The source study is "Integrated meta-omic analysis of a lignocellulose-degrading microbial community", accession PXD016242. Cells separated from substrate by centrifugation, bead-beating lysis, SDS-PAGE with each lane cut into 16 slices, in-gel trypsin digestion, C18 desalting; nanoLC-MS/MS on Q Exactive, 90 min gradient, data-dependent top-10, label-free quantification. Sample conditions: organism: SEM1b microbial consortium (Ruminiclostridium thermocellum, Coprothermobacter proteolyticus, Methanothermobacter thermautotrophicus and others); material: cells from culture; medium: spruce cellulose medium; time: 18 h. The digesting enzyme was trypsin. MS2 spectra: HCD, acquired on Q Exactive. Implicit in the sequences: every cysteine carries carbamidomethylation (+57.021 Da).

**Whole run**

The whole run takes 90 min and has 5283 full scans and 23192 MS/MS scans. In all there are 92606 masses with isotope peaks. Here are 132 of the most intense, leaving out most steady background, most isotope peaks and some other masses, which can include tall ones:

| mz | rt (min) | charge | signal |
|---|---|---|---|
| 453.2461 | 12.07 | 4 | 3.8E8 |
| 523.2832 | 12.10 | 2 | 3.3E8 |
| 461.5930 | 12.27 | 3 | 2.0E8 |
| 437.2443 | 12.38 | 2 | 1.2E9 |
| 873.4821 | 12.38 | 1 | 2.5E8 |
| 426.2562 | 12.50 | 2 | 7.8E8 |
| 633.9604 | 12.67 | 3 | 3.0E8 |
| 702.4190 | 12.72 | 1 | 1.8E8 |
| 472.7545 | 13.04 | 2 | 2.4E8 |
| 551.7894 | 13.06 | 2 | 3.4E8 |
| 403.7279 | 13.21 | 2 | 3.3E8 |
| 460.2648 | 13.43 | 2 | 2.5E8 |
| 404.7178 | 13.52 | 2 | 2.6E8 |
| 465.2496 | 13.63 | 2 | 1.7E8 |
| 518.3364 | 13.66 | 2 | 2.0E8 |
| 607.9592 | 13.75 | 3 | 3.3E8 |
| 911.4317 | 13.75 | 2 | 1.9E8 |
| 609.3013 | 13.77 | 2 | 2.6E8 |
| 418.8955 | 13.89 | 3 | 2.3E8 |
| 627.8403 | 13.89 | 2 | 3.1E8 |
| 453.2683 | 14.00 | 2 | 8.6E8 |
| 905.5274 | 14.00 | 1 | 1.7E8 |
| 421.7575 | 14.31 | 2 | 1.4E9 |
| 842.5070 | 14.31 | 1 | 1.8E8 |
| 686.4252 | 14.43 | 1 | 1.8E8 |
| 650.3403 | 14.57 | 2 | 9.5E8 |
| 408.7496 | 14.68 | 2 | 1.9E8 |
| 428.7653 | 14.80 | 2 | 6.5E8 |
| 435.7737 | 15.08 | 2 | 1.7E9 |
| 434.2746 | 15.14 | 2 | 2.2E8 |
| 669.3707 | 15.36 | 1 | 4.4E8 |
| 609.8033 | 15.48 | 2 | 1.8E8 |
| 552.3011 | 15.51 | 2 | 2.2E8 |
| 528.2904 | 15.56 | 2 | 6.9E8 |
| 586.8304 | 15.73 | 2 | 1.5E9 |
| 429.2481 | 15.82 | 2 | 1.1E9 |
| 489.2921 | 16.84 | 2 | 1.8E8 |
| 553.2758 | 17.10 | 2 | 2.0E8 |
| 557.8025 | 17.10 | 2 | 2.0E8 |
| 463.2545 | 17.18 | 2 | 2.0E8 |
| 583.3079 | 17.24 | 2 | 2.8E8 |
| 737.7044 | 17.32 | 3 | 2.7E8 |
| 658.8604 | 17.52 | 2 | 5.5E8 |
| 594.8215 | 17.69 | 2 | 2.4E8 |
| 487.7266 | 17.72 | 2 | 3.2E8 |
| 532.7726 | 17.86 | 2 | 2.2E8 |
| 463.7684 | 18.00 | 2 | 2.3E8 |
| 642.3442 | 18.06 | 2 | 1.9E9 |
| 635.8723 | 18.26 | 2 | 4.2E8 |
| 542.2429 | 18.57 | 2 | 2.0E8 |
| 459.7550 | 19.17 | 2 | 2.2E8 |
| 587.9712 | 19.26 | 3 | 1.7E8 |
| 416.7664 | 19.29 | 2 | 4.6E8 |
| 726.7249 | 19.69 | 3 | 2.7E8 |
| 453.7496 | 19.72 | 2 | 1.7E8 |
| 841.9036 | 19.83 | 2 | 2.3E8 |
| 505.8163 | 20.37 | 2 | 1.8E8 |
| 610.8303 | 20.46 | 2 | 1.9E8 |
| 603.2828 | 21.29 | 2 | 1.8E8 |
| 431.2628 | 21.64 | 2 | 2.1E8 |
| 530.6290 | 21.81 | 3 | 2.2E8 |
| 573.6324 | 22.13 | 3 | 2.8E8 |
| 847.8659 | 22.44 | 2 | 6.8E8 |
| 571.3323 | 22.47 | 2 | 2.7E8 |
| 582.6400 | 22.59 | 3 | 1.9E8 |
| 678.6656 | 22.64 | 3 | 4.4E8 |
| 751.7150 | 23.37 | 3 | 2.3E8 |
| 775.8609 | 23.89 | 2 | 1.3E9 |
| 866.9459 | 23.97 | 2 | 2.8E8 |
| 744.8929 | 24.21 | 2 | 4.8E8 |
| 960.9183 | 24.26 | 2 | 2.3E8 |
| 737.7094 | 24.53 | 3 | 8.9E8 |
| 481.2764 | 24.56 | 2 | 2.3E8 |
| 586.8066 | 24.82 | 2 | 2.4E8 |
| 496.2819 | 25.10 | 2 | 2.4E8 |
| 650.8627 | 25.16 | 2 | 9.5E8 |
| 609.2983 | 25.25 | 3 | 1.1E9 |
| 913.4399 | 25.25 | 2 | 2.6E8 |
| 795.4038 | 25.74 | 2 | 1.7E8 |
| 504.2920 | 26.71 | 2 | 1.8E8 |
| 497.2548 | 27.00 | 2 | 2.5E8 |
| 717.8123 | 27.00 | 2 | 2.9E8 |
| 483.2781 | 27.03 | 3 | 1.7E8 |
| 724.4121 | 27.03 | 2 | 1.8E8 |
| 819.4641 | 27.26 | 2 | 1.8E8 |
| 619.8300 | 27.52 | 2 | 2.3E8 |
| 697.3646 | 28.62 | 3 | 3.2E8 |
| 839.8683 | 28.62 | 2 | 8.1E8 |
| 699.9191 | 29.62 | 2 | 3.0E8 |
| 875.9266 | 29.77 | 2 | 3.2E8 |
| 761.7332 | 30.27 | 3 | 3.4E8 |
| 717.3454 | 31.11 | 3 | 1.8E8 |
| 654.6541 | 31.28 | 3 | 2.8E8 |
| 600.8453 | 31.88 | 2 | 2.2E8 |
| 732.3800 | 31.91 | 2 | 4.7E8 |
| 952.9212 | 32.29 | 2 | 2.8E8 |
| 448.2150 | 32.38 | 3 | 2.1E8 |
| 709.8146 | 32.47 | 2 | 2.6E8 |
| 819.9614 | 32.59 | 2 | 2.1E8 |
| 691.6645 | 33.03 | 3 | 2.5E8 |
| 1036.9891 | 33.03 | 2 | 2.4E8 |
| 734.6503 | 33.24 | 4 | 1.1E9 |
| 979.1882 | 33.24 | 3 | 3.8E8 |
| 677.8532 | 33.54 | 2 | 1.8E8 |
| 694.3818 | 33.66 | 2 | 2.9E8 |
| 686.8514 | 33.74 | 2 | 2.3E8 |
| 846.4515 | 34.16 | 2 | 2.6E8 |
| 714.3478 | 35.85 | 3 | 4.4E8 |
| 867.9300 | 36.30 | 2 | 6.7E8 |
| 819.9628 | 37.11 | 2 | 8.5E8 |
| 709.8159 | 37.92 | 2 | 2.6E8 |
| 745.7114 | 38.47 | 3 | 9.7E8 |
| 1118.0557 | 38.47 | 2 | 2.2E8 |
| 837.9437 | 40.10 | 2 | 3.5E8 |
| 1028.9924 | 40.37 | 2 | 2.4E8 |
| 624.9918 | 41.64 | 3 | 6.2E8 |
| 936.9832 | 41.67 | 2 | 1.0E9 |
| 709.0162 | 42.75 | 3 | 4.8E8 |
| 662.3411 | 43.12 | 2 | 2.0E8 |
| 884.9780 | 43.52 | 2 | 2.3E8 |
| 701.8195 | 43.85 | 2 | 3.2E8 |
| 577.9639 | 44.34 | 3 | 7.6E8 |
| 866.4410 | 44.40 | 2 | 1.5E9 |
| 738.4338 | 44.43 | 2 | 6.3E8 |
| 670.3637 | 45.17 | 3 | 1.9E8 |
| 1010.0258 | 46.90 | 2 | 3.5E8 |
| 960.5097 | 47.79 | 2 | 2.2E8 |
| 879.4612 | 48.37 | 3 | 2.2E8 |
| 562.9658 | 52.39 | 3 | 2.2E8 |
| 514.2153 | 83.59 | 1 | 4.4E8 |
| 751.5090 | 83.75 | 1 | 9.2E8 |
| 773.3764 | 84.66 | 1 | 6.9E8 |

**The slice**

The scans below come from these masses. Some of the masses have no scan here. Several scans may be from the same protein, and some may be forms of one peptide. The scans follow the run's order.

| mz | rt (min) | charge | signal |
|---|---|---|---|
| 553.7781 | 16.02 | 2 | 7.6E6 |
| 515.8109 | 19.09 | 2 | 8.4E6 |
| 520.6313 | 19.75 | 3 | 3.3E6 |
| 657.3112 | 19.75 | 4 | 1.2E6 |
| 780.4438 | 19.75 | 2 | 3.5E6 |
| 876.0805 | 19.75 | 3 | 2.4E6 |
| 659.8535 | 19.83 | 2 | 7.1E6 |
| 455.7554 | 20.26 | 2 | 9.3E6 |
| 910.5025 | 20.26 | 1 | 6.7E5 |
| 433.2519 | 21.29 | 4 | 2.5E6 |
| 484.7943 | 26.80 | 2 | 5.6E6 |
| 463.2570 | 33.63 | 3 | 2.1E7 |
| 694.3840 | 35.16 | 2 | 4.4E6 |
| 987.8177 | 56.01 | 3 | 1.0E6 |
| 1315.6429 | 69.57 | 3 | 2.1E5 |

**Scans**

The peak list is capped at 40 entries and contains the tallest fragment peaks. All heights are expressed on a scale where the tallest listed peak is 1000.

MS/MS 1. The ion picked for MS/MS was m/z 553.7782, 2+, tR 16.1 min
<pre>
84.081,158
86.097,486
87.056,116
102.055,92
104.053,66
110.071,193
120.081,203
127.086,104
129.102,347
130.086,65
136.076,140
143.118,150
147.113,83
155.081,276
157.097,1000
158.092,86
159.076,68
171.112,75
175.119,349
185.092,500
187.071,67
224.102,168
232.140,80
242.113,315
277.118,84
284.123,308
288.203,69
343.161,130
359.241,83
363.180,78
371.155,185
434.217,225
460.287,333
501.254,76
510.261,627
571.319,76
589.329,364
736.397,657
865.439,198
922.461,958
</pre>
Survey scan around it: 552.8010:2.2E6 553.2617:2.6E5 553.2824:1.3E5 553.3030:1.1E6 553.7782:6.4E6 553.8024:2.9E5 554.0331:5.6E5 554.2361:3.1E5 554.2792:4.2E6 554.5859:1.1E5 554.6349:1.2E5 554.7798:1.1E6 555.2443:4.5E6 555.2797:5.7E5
Ions assigned:
* 175.119 = y1
* 288.203 = y2
* 359.241 = y3
* 460.287 = y4
* 589.329 = y5
* 736.397 = y6
* 865.439 = y7
* 922.461 = y8
* 510.261 = y9^2
* 185.092 = b2
* 242.113 = b3
* 371.155 = b4
* 158.092 = y1-NH3
* 571.319 = y5-H2O
* 501.254 = y9-H2O^2
* 224.102 = b3-H2O
* 157.097 = a2
* 343.161 = a4
* 127.086 = int PG-CO
* 155.081 = int PG
* 159.076 = int GE-CO
* 187.071 = int GE
* 277.118 = int EF
* 284.123 = int PGE
* 86.097 = immonium L/I
* 102.055 = immonium E
* 120.081 = immonium F
Rank 1: SPGEFETALR
Est. probability: 99%
Source protein: Type II secretion system protein E (Cthe_0629, A3DD35, Acetivibrio thermocellus)

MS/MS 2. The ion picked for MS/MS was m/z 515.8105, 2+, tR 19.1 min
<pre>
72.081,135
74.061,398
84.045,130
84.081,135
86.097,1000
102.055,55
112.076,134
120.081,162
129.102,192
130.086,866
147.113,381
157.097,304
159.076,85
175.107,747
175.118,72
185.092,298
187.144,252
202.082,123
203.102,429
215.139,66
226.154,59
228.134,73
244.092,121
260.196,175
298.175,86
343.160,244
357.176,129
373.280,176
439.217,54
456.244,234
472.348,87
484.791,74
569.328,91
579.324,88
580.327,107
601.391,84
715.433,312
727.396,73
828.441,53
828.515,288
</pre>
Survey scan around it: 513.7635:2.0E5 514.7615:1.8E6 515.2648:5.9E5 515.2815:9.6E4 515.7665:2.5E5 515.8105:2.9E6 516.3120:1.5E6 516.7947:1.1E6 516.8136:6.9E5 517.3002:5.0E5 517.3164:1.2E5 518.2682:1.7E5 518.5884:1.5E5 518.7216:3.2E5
Ions assigned:
* 147.113 = y1
* 260.196 = y2
* 373.280 = y3
* 472.348 = y4
* 601.391 = y5
* 715.433 = y6
* 828.515 = y7
* 203.102 = b2
* 129.102 = y1-H2O
* 130.086 = y1-NH3
* 185.092 = b2-H2O
* 298.175 = b3-H2O
* 74.061 = a1
* 175.107 = a2
* 187.144 = int TL-CO
* 215.139 = int TL
* 228.134 = int LN
* 244.092 = int NE
* 343.160 = int NEV
* 357.176 = int LNE
* 456.244 = int LNEV
* 72.081 = immonium V
* 84.045 = immonium E-H2O
* 84.081 = immonium K-NH3
* 86.097 = immonium L/I
* 102.055 = immonium E
Rank 1: TTLNEVLIK
Est. probability: 99%
Source protein: Type II secretion system protein E (Cthe_0629, A3DD35, Acetivibrio thermocellus)

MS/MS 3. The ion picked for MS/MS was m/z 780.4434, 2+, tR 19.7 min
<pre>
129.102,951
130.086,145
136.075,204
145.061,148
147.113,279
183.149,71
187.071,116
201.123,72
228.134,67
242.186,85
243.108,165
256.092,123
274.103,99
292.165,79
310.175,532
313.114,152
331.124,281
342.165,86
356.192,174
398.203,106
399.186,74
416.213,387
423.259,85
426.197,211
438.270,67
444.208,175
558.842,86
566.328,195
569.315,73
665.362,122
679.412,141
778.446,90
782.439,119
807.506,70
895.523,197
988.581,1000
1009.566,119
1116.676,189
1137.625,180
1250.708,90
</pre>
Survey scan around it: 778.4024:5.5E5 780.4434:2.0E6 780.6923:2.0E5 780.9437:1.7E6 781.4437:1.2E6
Ions assigned:
* 147.113 = y1
* 310.175 = y2
* 423.259 = y3
* 665.362 = y5
* 778.446 = y6
* 988.581 = y8
* 1116.676 = y9
* 558.842 = y9^2
* 145.061 = b2
* 274.103 = b3
* 331.124 = b4
* 444.208 = b5
* 782.439 = b8
* 895.523 = b9
* 1009.566 = b10
* 1137.625 = b11
* 569.315 = b11^2
* 1250.708 = b12
* 129.102 = y1-H2O
* 130.086 = y1-NH3
* 292.165 = y2-H2O
* 256.092 = b3-H2O
* 313.114 = b4-H2O
* 426.197 = b5-H2O
* 416.213 = a5
* 187.071 = int EG
* 228.134 = int IN
* 242.186 = int LK
* 243.108 = int NQ
* 356.192 = int INQ
* 438.270 = int PIIN
* 566.328 = int PIINQ
* 679.412 = int PIINQI
* 136.075 = immonium Y
Rank 1: GSEGLKPIINQIYK
Est. probability: 99%
Source protein: Type II secretion system protein E (Cthe_0629, A3DD35, Acetivibrio thermocellus)

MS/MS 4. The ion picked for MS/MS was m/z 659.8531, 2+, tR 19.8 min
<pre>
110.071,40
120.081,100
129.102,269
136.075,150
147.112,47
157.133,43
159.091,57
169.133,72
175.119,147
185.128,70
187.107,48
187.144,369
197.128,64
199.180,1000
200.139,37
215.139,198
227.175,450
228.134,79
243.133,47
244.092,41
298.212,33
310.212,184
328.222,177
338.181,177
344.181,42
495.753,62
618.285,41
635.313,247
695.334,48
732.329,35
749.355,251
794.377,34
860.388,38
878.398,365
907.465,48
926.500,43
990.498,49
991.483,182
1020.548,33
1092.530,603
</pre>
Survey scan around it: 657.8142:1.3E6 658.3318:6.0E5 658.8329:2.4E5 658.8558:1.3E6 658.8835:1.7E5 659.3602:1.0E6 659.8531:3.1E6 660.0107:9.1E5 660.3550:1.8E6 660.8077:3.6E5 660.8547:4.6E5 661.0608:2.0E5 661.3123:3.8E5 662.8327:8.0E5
Ions assigned:
* 175.119 = y1
* 338.181 = y2
* 635.313 = y5
* 749.355 = y6
* 878.398 = y7
* 991.483 = y8
* 1092.530 = y9
* 227.175 = b2
* 328.222 = b3
* 618.285 = y5-NH3
* 732.329 = y6-NH3
* 860.388 = y7-H2O
* 310.212 = b3-H2O
* 199.180 = a2
* 187.144 = int IT-CO
* 197.128 = int IT-H2O
* 215.139 = int IT
* 243.133 = int IE
* 244.092 = int EN
* 344.181 = int TIE
* 136.075 = immonium Y
Rank 1: IITIENPAEYR
Est. probability: 99%
Source protein: Type II secretion system protein E (Cthe_0629, A3DD35, Acetivibrio thermocellus)

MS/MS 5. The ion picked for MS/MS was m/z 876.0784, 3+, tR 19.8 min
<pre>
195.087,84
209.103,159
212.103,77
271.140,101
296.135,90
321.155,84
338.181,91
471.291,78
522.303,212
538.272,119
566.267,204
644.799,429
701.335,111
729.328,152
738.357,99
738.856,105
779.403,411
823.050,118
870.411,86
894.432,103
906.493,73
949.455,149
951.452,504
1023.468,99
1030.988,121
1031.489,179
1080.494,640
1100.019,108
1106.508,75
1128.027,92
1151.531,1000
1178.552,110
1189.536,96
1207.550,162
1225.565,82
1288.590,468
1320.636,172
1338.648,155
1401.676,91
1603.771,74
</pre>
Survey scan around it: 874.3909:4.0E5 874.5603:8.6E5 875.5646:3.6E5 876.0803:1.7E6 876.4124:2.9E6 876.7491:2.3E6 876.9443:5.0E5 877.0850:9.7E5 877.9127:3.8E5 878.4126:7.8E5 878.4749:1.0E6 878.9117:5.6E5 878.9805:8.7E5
Ions assigned:
* 338.181 = y2
* 522.303 = y4
* 779.403 = y6
* 894.432 = y7
* 951.452 = y8
* 1080.494 = y9
* 1151.531 = y10
* 1288.590 = y11
* 644.799 = y11^2
* 1401.676 = y12
* 701.335 = y12^2
* 1603.771 = y14
* 949.455 = y16^2
* 1030.988 = y17^2
* 1128.027 = y19^2
* 1178.552 = y20^2
* 271.140 = b3
* 566.267 = b6
* 729.328 = b7
* 1023.468 = b9
* 1225.565 = b11
* 1338.648 = b12
* 738.357 = b13^2
* 321.155 = y2-NH3
* 1106.508 = b10-H2O
* 1207.550 = b11-H2O
* 1320.636 = b12-H2O
* 538.272 = a6
* 870.411 = precursor-NH3^3
* 195.087 = int GH
* 209.103 = int HA
* 296.135 = int TGH
* 738.856 = b13^2 M+1
* 1031.489 = y17^2 M+1
Rank 1: AAQTGHYFFTTLHAEGDQEAIYR
Est. probability: 99%
Source protein: Type II secretion system protein E (Cthe_0629, A3DD35, Acetivibrio thermocellus)

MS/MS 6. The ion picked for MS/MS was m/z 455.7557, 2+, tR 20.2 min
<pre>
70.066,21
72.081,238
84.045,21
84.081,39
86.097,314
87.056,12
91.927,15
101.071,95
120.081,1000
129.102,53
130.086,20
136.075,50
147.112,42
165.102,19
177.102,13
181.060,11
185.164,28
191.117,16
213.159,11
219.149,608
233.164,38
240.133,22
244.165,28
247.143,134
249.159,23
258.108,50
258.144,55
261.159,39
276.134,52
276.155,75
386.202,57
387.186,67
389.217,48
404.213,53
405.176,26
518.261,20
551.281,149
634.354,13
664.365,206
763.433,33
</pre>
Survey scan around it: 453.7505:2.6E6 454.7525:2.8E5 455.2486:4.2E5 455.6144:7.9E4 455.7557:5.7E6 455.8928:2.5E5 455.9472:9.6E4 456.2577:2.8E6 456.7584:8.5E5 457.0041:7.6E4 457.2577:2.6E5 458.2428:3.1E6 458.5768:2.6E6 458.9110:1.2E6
Ions assigned:
* 147.112 = y1
* 276.155 = y2
* 404.213 = y3
* 551.281 = y4
* 664.365 = y5
* 763.433 = y6
* 247.143 = b2
* 129.102 = y1-H2O
* 130.086 = y1-NH3
* 258.144 = y2-H2O
* 386.202 = y3-H2O
* 387.186 = y3-NH3
* 219.149 = a2
* 185.164 = int VI-CO
* 213.159 = int VI
* 233.164 = int IF-CO
* 258.108 = int QE
* 261.159 = int IF
* 276.134 = int FQ
* 389.217 = int IFQ
* 405.176 = int FQE
* 518.261 = int IFQE
* 72.081 = immonium V
* 84.045 = immonium E-H2O
* 84.081 = immonium K-NH3
* 86.097 = immonium L/I
* 101.071 = immonium Q
* 120.081 = immonium F
Rank 1: FVIFQEK
Est. probability: 99%
Source protein: Type II secretion system protein E (Cthe_0629, A3DD35, Acetivibrio thermocellus)

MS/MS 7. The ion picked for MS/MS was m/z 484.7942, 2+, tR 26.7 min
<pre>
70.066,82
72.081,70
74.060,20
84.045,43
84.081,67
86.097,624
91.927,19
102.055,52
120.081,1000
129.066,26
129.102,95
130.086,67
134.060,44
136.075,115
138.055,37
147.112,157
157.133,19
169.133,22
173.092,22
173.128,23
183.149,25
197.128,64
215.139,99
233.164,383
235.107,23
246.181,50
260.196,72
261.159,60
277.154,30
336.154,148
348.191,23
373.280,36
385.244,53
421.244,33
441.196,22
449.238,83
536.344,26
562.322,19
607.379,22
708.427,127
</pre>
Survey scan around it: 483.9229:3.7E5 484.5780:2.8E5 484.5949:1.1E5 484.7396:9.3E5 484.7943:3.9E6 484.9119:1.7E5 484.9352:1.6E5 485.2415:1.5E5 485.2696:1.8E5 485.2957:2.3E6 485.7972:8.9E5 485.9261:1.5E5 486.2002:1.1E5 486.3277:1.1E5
Ions assigned:
* 147.112 = y1
* 260.196 = y2
* 373.280 = y3
* 536.344 = y4
* 607.379 = y5
* 708.427 = y6
* 261.159 = b2
* 129.102 = y1-H2O
* 130.086 = y1-NH3
* 233.164 = a2
* 173.092 = int TA
* 197.128 = int LT-H2O
* 215.139 = int LT
* 235.107 = int AY
* 277.154 = int YL
* 336.154 = int TAY
* 348.191 = int AYL
* 449.238 = int LTAY
* 74.060 = immonium T
* 84.081 = immonium K-NH3
* 86.097 = immonium L/I
* 120.081 = immonium F
* 136.075 = immonium Y
Rank 1: FLTAYLIK
Est. probability: 99%
Source protein: Type II secretion system protein E (Cthe_0629, A3DD35, Acetivibrio thermocellus)

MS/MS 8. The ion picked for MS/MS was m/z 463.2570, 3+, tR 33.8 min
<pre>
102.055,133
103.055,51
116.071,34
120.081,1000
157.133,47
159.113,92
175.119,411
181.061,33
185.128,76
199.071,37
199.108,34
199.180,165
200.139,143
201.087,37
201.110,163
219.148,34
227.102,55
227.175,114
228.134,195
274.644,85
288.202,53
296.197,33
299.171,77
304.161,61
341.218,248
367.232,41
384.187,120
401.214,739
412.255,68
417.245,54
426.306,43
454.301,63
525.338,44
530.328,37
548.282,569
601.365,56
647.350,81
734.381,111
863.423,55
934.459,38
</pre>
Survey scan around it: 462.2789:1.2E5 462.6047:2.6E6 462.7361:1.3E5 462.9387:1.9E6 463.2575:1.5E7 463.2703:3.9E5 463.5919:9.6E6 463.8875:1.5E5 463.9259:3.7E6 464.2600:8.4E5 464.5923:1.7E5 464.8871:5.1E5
Ions assigned:
* 175.119 = y1
* 304.161 = y2
* 401.214 = y3
* 201.110 = y3^2
* 548.282 = y4
* 274.644 = y4^2
* 647.350 = y5
* 734.381 = y6
* 863.423 = y7
* 934.459 = y8
* 227.175 = b2
* 341.218 = b3
* 454.301 = b4
* 525.338 = b5
* 384.187 = y3-NH3
* 199.180 = a2
* 426.306 = a4
* 157.133 = int LA-CO
* 185.128 = int LA
* 199.108 = int PE-CO
* 200.139 = int LN-CO
* 201.087 = int AE
* 227.102 = int PE
* 228.134 = int LN
* 299.171 = int NLA
* 412.255 = int LNLA
* 102.055 = immonium E
* 120.081 = immonium F
Rank 1: ILNLAESVFPER
Est. probability: 75%

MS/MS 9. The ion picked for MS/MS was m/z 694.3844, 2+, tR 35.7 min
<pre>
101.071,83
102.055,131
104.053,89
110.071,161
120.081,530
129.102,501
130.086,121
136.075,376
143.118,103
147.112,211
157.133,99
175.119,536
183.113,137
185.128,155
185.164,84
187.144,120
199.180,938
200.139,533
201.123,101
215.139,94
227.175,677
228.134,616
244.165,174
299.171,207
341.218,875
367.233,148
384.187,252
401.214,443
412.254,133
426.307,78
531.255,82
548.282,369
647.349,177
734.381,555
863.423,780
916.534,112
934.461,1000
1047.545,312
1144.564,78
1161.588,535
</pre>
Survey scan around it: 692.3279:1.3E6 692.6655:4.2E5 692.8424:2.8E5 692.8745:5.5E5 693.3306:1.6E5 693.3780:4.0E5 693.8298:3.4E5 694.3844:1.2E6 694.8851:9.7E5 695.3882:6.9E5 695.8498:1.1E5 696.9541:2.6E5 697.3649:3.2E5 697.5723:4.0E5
Ions assigned:
* 175.119 = y1
* 401.214 = y3
* 548.282 = y4
* 647.349 = y5
* 734.381 = y6
* 863.423 = y7
* 934.461 = y8
* 1047.545 = y9
* 1161.588 = y10
* 227.175 = b2
* 341.218 = b3
* 384.187 = y3-NH3
* 531.255 = y4-NH3
* 1144.564 = y10-NH3
* 199.180 = a2
* 157.133 = int LA-CO
* 185.128 = int LA
* 200.139 = int LN-CO
* 228.134 = int LN
* 299.171 = int NLA
* 412.254 = int LNLA
* 102.055 = immonium E
* 120.081 = immonium F
Rank 1: ILNLAESVFPER
Est. probability: 75%

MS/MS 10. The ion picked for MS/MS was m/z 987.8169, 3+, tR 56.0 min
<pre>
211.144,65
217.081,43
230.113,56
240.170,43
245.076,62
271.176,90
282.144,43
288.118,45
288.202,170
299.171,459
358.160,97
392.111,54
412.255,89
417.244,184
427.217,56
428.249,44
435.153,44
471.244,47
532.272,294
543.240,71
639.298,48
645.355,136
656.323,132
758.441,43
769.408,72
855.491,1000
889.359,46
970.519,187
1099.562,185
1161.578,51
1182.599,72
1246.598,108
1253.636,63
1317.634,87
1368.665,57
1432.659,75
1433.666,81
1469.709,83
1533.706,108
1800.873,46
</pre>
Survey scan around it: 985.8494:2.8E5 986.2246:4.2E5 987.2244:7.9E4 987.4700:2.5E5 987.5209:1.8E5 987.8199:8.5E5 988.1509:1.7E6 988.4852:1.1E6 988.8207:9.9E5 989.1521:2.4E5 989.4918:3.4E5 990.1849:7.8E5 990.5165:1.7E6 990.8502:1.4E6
Ions assigned:
* 288.202 = y2
* 417.244 = y3
* 532.272 = y4
* 645.355 = y5
* 758.441 = y6
* 855.491 = y7
* 428.249 = y7^2
* 970.519 = y8
* 1099.562 = y9
* 1246.598 = y10
* 1317.634 = y11
* 1432.659 = y12
* 1533.706 = y13
* 1800.873 = y16
* 299.171 = b3
* 412.255 = b4
* 656.323 = b6
* 769.408 = b7
* 1161.578 = b10
* 1182.599 = y10-CH4SO
* 1253.636 = y11-CH4SO
* 1368.665 = y12-CH4SO
* 1469.709 = y13-CH4SO
* 282.144 = b3-NH3
* 639.298 = b6-NH3
* 271.176 = a3
* 211.144 = int PI
* 217.081 = int TD
* 230.113 = int TQ
* 245.076 = int DE
* 288.118 = int TDA
* 358.160 = int IDE
* 392.111 = int M(ox)ED
* 427.217 = int PITD
* 435.153 = int TDAM(ox)
* 471.244 = int LIDE
* 1433.666 = y12 M+1
Rank 1: NALIDEITQYGPITDAM(ox)EDPLIDEIR
Est. probability: 99%
Source protein: Type II secretion system protein E (Cthe_0629, A3DD35, Acetivibrio thermocellus)

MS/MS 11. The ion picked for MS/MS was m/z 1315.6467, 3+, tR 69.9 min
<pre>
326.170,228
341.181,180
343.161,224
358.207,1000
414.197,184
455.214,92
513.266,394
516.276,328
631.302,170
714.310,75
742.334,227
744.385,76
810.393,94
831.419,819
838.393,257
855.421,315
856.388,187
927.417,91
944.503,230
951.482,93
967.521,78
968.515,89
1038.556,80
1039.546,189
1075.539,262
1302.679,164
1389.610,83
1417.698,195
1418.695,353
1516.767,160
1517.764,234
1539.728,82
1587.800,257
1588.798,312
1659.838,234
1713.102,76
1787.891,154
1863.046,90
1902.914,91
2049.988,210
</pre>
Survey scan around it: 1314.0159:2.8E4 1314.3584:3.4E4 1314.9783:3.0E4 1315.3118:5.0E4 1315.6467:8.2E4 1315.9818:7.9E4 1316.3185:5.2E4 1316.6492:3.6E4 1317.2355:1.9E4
Ions assigned: nothing assigned
Rank 1: none found

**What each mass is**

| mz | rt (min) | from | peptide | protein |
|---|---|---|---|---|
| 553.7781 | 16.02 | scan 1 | SPGEFETALR | Type II secretion system protein E (A3DD35) |
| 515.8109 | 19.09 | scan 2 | TTLNEVLIK | Type II secretion system protein E (A3DD35) |
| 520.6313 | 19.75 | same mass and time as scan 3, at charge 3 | GSEGLKPIINQIYK | Type II secretion system protein E (A3DD35) |
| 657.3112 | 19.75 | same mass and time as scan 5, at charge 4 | AAQTGHYFFTTLHAEGDQEAIYR | Type II secretion system protein E (A3DD35) |
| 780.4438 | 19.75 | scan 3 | GSEGLKPIINQIYK | Type II secretion system protein E (A3DD35) |
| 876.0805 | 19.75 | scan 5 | AAQTGHYFFTTLHAEGDQEAIYR | Type II secretion system protein E (A3DD35) |
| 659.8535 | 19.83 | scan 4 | IITIENPAEYR | Type II secretion system protein E (A3DD35) |
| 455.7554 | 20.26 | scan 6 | FVIFQEK | Type II secretion system protein E (A3DD35) |
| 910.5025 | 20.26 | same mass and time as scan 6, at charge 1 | FVIFQEK | Type II secretion system protein E (A3DD35) |
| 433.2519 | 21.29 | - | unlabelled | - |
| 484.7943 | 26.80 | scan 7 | FLTAYLIK | Type II secretion system protein E (A3DD35) |
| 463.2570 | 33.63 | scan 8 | ILNLAESVFPER (uncertain) | - |
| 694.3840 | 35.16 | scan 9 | ILNLAESVFPER (uncertain) | - |
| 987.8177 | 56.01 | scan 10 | NALIDEITQYGPITDAM(ox)EDPLIDEIR | Type II secretion system protein E (A3DD35) |
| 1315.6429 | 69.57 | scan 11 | unlabelled | - |

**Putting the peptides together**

- Scans 1, 2, 3, 4, 5, 6, 7 and 10: 8 peptides of Type II secretion system protein E (Cthe_0629, A3DD35, Acetivibrio thermocellus). These scans cover residues 90-115, 240-248, 256-266, 322-362, 380-386 and 402-415 of its 481 residues.